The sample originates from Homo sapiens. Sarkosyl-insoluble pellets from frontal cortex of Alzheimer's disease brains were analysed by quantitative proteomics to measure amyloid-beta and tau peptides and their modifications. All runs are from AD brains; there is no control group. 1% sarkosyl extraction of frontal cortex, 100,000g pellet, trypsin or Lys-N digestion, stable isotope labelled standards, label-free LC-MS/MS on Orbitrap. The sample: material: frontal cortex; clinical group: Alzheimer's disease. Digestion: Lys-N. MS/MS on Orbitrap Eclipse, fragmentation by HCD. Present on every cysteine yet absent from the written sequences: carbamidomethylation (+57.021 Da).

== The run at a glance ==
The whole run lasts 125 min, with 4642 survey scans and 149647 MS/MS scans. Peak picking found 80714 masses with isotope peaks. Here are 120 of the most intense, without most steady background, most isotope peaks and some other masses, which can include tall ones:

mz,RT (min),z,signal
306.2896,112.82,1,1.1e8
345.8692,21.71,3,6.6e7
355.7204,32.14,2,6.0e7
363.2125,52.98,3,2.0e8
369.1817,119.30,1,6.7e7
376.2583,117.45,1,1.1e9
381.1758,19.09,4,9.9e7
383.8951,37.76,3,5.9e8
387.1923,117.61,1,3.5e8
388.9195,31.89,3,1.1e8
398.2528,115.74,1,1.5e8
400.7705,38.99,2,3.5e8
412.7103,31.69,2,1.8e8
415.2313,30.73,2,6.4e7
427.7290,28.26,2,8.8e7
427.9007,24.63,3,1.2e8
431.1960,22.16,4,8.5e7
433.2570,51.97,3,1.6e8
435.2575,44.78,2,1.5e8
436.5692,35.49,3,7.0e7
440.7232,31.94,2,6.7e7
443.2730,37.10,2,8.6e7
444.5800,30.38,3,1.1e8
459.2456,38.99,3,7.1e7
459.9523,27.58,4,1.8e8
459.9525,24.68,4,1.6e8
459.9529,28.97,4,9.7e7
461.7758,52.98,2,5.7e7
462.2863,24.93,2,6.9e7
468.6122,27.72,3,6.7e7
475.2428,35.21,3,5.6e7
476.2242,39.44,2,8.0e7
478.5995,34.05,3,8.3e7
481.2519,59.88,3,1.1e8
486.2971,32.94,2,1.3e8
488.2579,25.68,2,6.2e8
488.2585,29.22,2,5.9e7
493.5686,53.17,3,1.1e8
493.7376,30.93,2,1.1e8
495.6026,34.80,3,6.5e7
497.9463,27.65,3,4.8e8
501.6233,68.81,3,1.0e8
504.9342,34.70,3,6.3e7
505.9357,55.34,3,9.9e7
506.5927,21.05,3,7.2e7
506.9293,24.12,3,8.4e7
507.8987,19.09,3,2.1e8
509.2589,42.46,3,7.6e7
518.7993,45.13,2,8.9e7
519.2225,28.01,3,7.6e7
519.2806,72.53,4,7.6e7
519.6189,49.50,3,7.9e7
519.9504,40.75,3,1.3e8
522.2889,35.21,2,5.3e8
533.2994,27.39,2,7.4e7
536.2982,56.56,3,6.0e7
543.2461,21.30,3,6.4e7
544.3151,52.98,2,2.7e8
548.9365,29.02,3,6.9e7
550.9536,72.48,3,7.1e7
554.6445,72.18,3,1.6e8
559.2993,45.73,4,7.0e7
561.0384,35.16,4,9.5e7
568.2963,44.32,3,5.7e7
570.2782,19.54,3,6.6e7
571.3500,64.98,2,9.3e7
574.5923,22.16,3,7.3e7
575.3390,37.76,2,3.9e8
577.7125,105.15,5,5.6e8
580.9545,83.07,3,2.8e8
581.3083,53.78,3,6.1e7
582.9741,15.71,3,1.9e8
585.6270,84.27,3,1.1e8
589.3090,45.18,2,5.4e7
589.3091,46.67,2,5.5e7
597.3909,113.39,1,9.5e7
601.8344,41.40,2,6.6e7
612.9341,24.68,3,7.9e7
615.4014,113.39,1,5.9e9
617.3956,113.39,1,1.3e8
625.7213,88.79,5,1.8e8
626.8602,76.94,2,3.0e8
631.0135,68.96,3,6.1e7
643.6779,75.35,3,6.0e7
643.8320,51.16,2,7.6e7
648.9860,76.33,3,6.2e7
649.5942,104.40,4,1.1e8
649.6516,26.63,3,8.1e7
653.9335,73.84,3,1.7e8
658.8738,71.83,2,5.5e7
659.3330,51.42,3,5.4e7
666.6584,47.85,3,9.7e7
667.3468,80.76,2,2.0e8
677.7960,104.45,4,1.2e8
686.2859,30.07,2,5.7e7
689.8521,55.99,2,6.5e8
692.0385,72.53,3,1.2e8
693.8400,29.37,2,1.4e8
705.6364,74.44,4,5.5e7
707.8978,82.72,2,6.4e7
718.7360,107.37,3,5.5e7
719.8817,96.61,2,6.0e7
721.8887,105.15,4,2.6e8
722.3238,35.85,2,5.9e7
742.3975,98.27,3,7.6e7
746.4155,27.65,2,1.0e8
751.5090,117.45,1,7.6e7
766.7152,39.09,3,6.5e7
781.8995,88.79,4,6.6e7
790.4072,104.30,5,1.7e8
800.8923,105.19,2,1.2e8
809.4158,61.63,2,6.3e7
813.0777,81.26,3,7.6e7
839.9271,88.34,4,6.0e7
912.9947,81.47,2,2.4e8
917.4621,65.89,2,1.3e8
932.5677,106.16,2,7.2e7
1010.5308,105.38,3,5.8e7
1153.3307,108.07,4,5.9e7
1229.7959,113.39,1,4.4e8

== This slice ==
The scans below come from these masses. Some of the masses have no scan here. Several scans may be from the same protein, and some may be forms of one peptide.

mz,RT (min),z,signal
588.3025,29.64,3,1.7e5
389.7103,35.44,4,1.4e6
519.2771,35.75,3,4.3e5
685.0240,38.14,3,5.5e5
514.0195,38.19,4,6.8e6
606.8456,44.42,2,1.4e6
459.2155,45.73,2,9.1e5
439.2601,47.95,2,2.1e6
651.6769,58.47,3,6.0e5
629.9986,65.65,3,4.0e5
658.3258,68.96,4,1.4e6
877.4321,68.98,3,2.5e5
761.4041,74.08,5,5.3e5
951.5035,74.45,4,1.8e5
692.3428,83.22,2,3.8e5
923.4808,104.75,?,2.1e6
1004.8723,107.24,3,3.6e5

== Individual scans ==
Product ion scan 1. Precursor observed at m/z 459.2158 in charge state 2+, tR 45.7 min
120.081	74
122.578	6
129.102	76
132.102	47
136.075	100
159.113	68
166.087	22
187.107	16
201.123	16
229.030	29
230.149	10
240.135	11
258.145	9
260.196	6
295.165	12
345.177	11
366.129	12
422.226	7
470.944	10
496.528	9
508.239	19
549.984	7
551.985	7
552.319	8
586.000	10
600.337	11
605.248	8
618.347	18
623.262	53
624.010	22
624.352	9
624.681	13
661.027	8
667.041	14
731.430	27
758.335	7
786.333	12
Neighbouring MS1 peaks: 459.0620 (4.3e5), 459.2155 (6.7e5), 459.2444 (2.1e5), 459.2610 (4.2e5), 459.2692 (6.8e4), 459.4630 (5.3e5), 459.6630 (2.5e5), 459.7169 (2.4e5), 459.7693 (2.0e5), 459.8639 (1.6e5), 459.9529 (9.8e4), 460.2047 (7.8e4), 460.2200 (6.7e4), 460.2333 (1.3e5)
Best candidate: KESYDYL (0.99)
Assigned peaks: 132.102: y1; 295.165: y2; 258.145: b2; 345.177: b3; 508.239: b4; 623.262: b5; 786.333: b6; 240.135: b2-18; 230.149: a2; 758.335: a6; 366.129: internal SYD; 136.075: Y immonium

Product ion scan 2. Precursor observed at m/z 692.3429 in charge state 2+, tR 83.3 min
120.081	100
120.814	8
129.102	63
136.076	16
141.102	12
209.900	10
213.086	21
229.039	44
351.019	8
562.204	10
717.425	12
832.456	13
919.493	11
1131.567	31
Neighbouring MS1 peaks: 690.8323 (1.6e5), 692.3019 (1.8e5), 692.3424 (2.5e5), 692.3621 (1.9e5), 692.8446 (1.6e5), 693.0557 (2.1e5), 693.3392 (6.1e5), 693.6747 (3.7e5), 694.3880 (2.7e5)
Best candidate: KLQSLFDSPDFS (0.90)
Assigned peaks: 717.425: b6; 832.456: b7; 919.493: b8; 1131.567: b10; 213.086: internal PD; 120.081: F immonium

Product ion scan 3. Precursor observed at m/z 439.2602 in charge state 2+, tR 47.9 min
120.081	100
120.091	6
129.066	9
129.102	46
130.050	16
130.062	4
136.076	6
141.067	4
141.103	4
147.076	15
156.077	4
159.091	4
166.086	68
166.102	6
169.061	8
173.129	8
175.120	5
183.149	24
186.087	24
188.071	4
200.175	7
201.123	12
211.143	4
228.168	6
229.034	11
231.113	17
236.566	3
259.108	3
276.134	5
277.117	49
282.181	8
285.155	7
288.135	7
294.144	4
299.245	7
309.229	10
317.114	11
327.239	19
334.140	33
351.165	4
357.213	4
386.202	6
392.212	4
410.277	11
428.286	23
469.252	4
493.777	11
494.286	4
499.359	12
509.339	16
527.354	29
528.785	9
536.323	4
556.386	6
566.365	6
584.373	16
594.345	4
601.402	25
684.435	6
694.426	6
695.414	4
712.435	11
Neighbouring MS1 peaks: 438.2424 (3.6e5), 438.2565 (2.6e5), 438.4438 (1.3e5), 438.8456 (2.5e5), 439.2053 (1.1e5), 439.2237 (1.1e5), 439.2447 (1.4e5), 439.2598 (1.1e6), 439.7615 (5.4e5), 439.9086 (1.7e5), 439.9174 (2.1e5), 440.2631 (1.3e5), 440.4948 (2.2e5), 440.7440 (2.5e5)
Best candidate: KVVTVGQF (0.99)
Assigned peaks: 166.086: y1; 294.144: y2; 351.165: y3; 228.168: b2; 327.239: b3; 428.286: b4; 527.354: b5; 584.373: b6; 712.435: b7; 276.134: y2-18; 277.117: y2-17; 334.140: y3-17; 211.143: b2-17; 309.229: b3-18; 410.277: b4-18; 509.339: b5-18; 566.365: b6-18; 694.426: b7-18; 695.414: b7-17; 200.175: a2; 299.245: a3; 499.359: a5; 684.435: a7; 173.129: internal VT-28; 186.087: internal GQ; 201.123: internal VT; 285.155: internal VGQ; 357.213: internal VTVG; 386.202: internal TVGQ; 120.081: F immonium

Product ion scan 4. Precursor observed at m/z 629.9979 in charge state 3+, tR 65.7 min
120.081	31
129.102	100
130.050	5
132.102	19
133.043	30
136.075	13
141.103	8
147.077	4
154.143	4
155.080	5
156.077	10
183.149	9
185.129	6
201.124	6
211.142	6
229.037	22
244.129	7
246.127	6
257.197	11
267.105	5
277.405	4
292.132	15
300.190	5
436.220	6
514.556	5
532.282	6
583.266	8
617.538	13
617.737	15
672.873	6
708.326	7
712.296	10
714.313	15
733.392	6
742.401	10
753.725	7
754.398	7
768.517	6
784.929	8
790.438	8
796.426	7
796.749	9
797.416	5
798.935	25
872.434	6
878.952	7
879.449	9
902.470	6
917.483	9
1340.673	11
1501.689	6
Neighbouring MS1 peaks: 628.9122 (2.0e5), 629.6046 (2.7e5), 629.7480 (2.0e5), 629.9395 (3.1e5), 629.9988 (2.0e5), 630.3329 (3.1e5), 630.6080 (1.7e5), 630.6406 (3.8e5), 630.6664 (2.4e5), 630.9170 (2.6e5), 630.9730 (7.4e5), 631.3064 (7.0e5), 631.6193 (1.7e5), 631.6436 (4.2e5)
Best candidate: KKPITDDDVDRISLCL (0.90)
Assigned peaks: 132.102: y1; 292.132: y2; 257.197: b2; 129.102: b2^2; 798.935: b14^2; 878.952: b15^2; 733.392: b13-18^2; 133.043: C(cam) immonium; 879.449: b15^2 M+1

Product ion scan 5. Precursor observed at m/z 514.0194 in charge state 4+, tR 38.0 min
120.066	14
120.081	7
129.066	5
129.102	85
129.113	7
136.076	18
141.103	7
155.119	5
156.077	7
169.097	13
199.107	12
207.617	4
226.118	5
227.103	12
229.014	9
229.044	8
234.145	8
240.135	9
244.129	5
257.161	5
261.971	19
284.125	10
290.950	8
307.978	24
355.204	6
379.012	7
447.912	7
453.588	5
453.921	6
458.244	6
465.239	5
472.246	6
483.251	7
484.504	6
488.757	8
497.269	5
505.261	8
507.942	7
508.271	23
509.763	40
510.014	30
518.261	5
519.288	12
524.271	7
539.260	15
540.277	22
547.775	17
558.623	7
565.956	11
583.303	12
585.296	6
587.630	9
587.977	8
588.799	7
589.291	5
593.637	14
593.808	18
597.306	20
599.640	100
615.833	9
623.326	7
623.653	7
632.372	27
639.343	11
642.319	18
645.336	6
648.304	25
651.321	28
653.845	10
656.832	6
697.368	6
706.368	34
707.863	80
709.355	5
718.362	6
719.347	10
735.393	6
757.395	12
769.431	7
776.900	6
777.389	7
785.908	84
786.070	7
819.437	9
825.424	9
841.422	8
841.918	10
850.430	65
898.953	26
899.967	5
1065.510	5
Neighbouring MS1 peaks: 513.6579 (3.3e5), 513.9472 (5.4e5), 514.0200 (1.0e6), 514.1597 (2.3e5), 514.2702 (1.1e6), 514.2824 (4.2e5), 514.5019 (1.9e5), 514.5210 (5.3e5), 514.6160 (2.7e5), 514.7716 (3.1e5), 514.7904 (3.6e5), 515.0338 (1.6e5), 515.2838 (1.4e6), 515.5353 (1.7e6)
Best candidate: KGAPEGVIDRCTHIRVGST (0.99)
Assigned peaks: 120.066: y1; 519.288: y5; 632.372: y6; 769.431: y7; 593.808: y10^2; 651.321: y11^2; 707.863: y12^2; 472.246: y12^3; 757.395: y13^2; 505.261: y13^3; 785.908: y14^2; 524.271: y14^3; 850.430: y15^2; 898.953: y16^2; 599.640: y16^3; 623.326: y17^3; 642.319: y18^3; 257.161: b3; 483.251: b5; 540.277: b6; 639.343: b7; 645.336: b18^3; 585.296: y10-17^2; 776.900: y14-18^2; 777.389: y14-17^2; 841.422: y15-18^2; 841.918: y15-17^2; 169.097: b2-17; 240.135: b3-17; 120.081: b3-18^2; 465.239: b5-18; 735.393: b8-17; 509.763: precursor-17^4; 129.066: internal GA; 199.107: internal PE-28; 226.118: internal GAP; 227.103: internal PE; 244.129: internal VGS; 284.125: internal PEG; 129.113: R immonium; 510.014: precursor-17^4 M+1

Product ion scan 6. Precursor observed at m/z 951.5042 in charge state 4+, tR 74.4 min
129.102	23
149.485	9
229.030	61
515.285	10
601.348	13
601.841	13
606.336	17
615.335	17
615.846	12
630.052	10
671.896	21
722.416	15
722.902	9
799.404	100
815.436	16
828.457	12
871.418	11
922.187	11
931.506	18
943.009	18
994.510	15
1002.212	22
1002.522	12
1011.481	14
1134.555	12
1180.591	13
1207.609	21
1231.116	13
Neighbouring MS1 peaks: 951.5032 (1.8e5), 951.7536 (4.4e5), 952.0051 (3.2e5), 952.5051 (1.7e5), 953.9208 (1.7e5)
Best candidate: KSTTLRVDQSILTGESVSVIKHTDPVPDPRAVNQD (0.90)
Assigned peaks: 799.404: y7; 1011.481: y9; 1207.609: y11; 994.510: y18^2; 1180.591: y22^2; 1231.116: y23^2; 515.285: b9^2; 615.335: b11^2; 671.896: b12^2; 722.416: b13^2; 815.436: b15^2; 931.506: b26^3; 1002.212: b28^3; 606.336: b11-18^2; 943.009: b18-18^2

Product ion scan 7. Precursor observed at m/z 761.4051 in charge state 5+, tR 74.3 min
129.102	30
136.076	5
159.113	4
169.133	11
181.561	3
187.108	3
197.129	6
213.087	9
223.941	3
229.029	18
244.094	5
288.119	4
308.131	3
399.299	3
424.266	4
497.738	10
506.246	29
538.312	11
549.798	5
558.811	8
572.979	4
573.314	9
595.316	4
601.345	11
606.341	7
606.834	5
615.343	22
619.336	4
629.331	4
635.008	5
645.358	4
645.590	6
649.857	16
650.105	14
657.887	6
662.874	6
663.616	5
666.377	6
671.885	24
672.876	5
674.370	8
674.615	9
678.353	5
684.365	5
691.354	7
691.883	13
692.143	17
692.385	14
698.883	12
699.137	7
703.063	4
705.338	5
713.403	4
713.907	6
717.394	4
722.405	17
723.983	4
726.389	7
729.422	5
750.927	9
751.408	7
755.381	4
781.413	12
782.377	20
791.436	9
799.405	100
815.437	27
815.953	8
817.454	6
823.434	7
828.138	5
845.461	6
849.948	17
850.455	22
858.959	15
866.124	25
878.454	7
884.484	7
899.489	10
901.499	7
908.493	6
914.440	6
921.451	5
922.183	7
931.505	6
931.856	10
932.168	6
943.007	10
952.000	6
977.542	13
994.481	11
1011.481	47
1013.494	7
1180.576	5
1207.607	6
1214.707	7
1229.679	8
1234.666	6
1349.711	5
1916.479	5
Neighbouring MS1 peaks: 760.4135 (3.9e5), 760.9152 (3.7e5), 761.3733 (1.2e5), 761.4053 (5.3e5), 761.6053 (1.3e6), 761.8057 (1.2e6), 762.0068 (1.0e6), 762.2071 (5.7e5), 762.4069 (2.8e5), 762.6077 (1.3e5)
Same neutral mass as scan 6, in a different charge state and at about the same time. Recurring here: that scan's b12^2, b13^2, b15^2, b26^3, y7, y9, y11 and y22^2.
Best candidate: KSTTLRVDQSILTGESVSVIKHTDPVPDPRAVNQD (0.90)
Assigned peaks: 799.405: y7; 914.440: y8; 1011.481: y9; 506.246: y9^2; 1207.607: y11; 1180.576: y22^2; 901.499: b8; 558.811: b10^2; 1229.679: b11; 615.343: b11^2; 671.885: b12^2; 722.405: b13^2; 750.927: b14^2; 815.437: b15^2; 858.959: b16^2; 572.979: b16^3; 908.493: b17^2; 952.000: b18^2; 635.008: b18^3; 866.124: b24^3; 931.505: b26^3; 244.094: y2-18; 782.377: y7-17; 497.738: y9-17^2; 884.484: b8-17; 549.798: b10-18^2; 606.341: b11-18^2; 606.834: b11-17^2; 662.874: b12-18^2; 713.403: b13-18^2; 713.907: b13-17^2; 849.948: b16-18^2; 850.455: b16-17^2; 899.489: b17-18^2; 943.007: b18-18^2; 159.113: internal SV-28; 169.133: internal PV-28; 187.108: internal SV; 197.129: internal PV; 213.087: internal DP; 288.119: internal TGE; 424.266: internal PRAV; 573.314: b16^3 M+1

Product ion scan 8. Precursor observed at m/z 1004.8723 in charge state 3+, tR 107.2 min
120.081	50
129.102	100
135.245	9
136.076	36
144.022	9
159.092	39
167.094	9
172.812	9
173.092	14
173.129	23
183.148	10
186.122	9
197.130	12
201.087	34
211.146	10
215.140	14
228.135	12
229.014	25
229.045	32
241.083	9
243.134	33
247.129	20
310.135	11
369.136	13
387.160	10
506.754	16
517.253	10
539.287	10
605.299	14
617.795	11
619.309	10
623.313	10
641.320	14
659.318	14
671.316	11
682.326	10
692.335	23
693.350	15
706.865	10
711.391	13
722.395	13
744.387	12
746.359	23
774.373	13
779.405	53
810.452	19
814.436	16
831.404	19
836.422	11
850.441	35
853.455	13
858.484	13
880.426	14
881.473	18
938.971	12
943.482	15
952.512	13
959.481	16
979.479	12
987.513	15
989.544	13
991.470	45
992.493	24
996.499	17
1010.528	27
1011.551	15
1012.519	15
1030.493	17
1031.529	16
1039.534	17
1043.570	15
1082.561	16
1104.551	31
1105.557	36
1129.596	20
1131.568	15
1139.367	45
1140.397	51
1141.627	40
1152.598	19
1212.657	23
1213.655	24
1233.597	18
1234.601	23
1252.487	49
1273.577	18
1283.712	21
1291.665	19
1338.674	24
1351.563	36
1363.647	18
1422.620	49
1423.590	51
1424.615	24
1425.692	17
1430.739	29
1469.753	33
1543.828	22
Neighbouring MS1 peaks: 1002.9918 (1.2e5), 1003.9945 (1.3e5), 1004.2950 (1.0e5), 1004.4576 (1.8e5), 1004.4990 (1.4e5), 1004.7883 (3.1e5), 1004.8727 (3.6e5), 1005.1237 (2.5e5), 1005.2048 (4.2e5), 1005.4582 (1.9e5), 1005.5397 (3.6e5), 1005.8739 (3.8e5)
Best candidate: KELDSGLAESVSTLIWAAPRLQSEVAEL (0.90)
Assigned peaks: 1141.627: y10; 1212.657: y11; 1283.712: y12; 1469.753: y13; 814.436: b8; 943.482: b9; 1030.493: b10; 1129.596: b11; 659.318: b13^2; 1430.739: b14; 1543.828: b15; 1291.665: b24^2; 243.134: y2-18; 506.754: b10-18^2; 706.865: b14-18^2; 159.092: W immonium; 1213.655: y11 M+1

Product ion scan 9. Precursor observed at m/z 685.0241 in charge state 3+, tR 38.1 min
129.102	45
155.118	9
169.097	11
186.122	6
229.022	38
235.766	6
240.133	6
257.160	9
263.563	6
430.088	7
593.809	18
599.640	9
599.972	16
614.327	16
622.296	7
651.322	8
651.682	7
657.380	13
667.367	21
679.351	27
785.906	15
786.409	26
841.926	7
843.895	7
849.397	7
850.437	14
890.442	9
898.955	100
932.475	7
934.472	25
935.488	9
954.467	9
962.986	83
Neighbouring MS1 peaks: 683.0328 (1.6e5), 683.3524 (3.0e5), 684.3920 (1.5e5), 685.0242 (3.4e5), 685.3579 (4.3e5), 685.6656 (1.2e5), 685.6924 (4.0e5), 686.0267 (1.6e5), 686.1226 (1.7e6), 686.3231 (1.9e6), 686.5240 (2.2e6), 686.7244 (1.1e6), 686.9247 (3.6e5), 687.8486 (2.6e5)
Same neutral mass as scan 5, at another charge and at about the same time. Shared peaks include scan 5's b3, y10^2, y11^2, y14^2, y15^2, y16^2 and y16^3.
Best candidate: KGAPEGVIDRCTHIRVGST (0.90)
Assigned peaks: 593.809: y10^2; 651.322: y11^2; 785.906: y14^2; 850.437: y15^2; 898.955: y16^2; 599.640: y16^3; 934.472: y17^2; 962.986: y18^2; 186.122: b2; 257.160: b3; 841.926: y15-17^2; 890.442: y16-17^2; 954.467: y18-17^2; 169.097: b2-17; 240.133: b3-17; 679.351: precursor-17^3; 599.972: y16^3 M+1; 786.409: y14^2 M+1

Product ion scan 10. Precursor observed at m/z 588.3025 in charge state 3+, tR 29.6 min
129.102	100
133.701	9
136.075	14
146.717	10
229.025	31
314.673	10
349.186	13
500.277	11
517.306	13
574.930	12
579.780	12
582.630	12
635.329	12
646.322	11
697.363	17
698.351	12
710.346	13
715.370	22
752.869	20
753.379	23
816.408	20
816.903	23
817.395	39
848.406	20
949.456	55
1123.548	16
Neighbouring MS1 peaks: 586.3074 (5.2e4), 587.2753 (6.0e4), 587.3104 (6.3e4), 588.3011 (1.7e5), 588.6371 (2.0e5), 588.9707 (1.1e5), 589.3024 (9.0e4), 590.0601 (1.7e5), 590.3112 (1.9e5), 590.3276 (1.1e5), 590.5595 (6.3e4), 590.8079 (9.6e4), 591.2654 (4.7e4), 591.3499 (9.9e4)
Best candidate: KVSNAQSVTSERETNI (0.90)
Assigned peaks: 848.406: y7; 949.456: y8; 500.277: b5; 314.673: b6^2; 715.370: b7; 816.408: b15^2; 697.363: b7-18; 698.351: b7-17; 349.186: b7-18^2; 635.329: b12-18^2; 582.630: precursor-17^3; 816.903: b15^2 M+1

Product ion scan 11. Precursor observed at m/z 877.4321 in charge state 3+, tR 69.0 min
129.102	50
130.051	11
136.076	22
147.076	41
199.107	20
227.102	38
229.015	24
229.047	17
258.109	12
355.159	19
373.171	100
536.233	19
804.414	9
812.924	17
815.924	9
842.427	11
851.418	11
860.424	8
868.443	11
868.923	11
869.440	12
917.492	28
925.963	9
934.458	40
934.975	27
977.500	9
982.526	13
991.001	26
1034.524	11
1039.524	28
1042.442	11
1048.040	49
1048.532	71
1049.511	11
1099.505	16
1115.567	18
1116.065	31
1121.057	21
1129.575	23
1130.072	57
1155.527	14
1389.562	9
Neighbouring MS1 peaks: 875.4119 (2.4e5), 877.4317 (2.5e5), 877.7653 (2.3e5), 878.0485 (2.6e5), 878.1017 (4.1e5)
Best candidate: KTLAGDVHIVRGDFDENLNYPEQ (0.90)
Assigned peaks: 147.076: y1; 373.171: y3; 536.233: y4; 812.924: b15^2; 934.458: b17^2; 991.001: b18^2; 1048.040: b19^2; 1129.575: b20^2; 130.051: y1-17; 258.109: y2-18; 355.159: y3-18; 804.414: b15-17^2; 868.443: b16-18^2; 868.923: b16-17^2; 925.963: b17-17^2; 1039.524: b19-17^2; 1121.057: b20-17^2; 199.107: internal PE-28; 227.102: internal PE; 136.076: Y immonium; 1130.072: b20^2 M+1

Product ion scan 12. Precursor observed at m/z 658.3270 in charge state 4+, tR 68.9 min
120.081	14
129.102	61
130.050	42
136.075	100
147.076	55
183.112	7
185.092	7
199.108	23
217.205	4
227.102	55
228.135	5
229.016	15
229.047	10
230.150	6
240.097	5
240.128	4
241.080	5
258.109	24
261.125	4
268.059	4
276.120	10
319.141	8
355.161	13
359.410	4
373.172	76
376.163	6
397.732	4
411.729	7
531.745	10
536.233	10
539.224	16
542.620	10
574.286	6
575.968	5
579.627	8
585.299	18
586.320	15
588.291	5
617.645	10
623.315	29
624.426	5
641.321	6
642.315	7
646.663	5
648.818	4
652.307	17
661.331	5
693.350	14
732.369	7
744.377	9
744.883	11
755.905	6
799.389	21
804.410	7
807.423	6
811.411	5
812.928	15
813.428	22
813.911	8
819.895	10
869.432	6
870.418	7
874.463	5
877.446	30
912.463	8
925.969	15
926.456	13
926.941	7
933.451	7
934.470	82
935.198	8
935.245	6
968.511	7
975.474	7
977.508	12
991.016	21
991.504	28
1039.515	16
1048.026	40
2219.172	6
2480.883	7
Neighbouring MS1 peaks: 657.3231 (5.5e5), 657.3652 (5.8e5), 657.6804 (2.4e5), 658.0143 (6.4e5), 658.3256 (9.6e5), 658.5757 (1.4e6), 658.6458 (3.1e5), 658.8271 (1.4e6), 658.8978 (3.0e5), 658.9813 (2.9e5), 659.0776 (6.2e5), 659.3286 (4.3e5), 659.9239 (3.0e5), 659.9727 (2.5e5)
Same neutral mass as scan 11, at another charge and at about the same time. Recurring here: scan 11's b15^2, b17^2, b18^2, b19^2, y1, y3 and y4.
Best candidate: KTLAGDVHIVRGDFDENLNYPEQ (0.99)
Assigned peaks: 147.076: y1; 276.120: y2; 373.172: y3; 536.233: y4; 230.150: b2; 586.320: b6; 411.729: b8^2; 812.928: b15^2; 877.446: b16^2; 585.299: b16^3; 934.470: b17^2; 623.315: b17^3; 991.016: b18^2; 1048.026: b19^2; 130.050: y1-17; 258.109: y2-18; 355.161: y3-18; 804.410: b15-17^2; 1039.515: b19-17^2; 199.108: internal PE-28; 227.102: internal PE; 228.135: internal NL; 261.125: internal YP; 120.081: F immonium; 136.075: Y immonium; 813.428: b15^2 M+1
Probable second peptide in the scan: KTKPSDEEM(ox)LFIYGHY (3+, m/z 658.65): 319.141: y2; 376.163: y3; 539.224: y4; 652.307: y5; 912.463: y7

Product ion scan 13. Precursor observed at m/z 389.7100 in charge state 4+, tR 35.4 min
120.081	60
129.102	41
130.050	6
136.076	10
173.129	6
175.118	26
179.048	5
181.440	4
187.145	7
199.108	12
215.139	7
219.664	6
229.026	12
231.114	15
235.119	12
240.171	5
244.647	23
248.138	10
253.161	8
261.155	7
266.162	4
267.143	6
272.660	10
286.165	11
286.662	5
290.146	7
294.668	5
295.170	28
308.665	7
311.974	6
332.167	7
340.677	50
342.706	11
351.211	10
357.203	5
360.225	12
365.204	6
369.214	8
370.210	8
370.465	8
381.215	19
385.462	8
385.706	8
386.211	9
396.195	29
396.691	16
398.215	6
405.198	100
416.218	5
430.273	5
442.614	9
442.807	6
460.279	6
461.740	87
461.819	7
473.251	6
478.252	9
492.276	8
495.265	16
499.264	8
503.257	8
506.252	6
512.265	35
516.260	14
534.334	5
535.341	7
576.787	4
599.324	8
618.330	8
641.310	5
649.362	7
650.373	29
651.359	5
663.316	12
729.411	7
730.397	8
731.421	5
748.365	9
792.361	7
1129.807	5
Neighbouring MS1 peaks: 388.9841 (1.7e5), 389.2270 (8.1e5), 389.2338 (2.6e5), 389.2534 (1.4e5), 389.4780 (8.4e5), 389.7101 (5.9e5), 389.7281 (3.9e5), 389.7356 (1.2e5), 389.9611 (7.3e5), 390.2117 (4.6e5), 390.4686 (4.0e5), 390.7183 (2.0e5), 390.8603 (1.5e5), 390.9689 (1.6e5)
Best candidate: KKEFTLEFSRDR (0.99)
Assigned peaks: 175.118: y1; 290.146: y2; 267.143: y4^2; 340.677: y5^2; 405.198: y6^2; 461.740: y7^2; 512.265: y8^2; 129.102: b2^2; 663.316: y5-17; 332.167: y5-17^2; 792.361: y6-17; 396.195: y6-18^2; 503.257: y8-18^2; 576.787: y9-18^2; 641.310: y10-18^2; 240.171: b2-17; 369.214: b3-17; 187.145: internal TL-28; 215.139: internal TL; 120.081: F immonium

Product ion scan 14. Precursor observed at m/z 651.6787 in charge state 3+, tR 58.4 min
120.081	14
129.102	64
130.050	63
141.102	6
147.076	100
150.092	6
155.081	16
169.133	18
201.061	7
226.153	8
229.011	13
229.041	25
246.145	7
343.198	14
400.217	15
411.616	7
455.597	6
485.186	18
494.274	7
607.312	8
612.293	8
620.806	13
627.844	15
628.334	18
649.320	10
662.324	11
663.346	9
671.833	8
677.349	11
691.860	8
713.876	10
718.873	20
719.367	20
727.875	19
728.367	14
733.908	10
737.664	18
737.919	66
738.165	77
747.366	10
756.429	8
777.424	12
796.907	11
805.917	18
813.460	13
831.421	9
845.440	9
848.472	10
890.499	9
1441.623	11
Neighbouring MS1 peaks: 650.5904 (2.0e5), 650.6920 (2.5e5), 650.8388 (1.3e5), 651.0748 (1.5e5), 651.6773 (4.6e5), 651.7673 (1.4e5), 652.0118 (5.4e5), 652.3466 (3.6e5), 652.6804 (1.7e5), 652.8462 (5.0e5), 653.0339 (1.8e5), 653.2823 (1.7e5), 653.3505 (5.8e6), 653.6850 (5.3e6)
Best candidate: KEAGELKPEEEITVGPVQ (0.99)
Assigned peaks: 147.076: y1; 246.145: y2; 343.198: y3; 400.217: y4; 663.346: y12^2; 628.334: b6; 756.429: b7; 620.806: b11^2; 677.349: b12^2; 727.875: b13^2; 805.917: b15^2; 130.050: y1-17; 612.293: b11-17^2; 718.873: b13-18^2; 719.367: b13-17^2; 796.907: b15-18^2; 845.440: b16-18^2; 155.081: internal GP; 485.186: internal PEEE

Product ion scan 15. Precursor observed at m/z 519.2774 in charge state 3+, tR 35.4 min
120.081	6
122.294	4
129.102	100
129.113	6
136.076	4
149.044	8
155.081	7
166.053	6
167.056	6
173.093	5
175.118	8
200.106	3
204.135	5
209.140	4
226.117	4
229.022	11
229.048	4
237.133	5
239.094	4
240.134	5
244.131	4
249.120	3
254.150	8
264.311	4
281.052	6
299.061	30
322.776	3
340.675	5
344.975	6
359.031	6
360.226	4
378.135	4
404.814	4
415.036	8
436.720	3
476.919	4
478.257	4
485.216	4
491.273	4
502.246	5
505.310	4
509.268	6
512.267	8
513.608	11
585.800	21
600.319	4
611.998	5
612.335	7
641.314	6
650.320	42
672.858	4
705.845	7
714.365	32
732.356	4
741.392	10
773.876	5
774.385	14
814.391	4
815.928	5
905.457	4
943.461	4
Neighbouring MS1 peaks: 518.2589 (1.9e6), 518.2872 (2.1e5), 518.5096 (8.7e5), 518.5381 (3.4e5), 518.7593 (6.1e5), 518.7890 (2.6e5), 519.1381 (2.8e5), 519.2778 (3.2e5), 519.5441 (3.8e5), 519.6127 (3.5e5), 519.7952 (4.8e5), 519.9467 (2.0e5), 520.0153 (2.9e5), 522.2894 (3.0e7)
Same neutral mass as scan 13, in a different charge state and at about the same time. Recurring here: that scan's b2^2, y1, y5^2 and y8^2.
Best candidate: KKEFTLEFSRDR (0.99)
Assigned peaks: 175.118: y1; 340.675: y5^2; 512.267: y8^2; 585.800: y9^2; 650.320: y10^2; 714.365: y11^2; 129.102: b2^2; 905.457: y7-17; 641.314: y10-18^2; 705.845: y11-17^2; 513.608: precursor-17^3; 120.081: F immonium; 129.113: R immonium

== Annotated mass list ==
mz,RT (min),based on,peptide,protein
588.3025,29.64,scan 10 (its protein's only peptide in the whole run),KVSNAQSVTSERETNI,SLC16A7 (rests on one peptide)
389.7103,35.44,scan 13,KKEFTLEFSRDR,ATP2A2 (or a close relative)
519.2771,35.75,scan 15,KKEFTLEFSRDR,ATP2A2 (or a close relative)
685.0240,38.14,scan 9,KGAPEGVIDRCTHIRVGST,ATP2A2
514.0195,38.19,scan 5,KGAPEGVIDRCTHIRVGST,ATP2A2
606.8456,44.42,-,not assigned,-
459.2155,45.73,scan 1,KESYDYL,VPS29
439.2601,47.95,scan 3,KVVTVGQF,VPS29
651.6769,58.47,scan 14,KEAGELKPEEEITVGPVQ,COPB1
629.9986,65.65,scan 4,KKPITDDDVDRISLCL,COPB1
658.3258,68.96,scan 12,KTLAGDVHIVRGDFDENLNYPEQ,VPS29
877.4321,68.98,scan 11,KTLAGDVHIVRGDFDENLNYPEQ,VPS29
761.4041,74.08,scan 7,KSTTLRVDQSILTGESVSVIKHTDPVPDPRAVNQD,ATP2A2
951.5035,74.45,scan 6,KSTTLRVDQSILTGESVSVIKHTDPVPDPRAVNQD,ATP2A2
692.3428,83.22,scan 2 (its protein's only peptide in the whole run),KLQSLFDSPDFS,SERPINF1 (rests on one peptide)
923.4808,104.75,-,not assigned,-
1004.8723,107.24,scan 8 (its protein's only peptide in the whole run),KELDSGLAESVSTLIWAAPRLQSEVAEL,IST1 (rests on one peptide)

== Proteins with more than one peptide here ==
- Scans 1, 3, 11 and 12: 3 peptides of Vacuolar protein sorting-associated protein 29 (VPS29, Q9UBQ0). These scans cover residues 43-80 of its 182 residues.
- Scans 4 and 14: 2 peptides of Coatomer subunit beta (COPB1, P53618). These scans cover residues 495-512 and 602-617 of its 953 residues.
- Scans 5, 6, 7, 9, 13 and 15: 3 peptides of Sarcoplasmic/endoplasmic reticulum calcium ATPase 2 (ATP2A2, P16615). These scans cover residues 169-203, 480-491 and 514-532 of its 1042 residues. 1 of the peptides could also come from a close relative.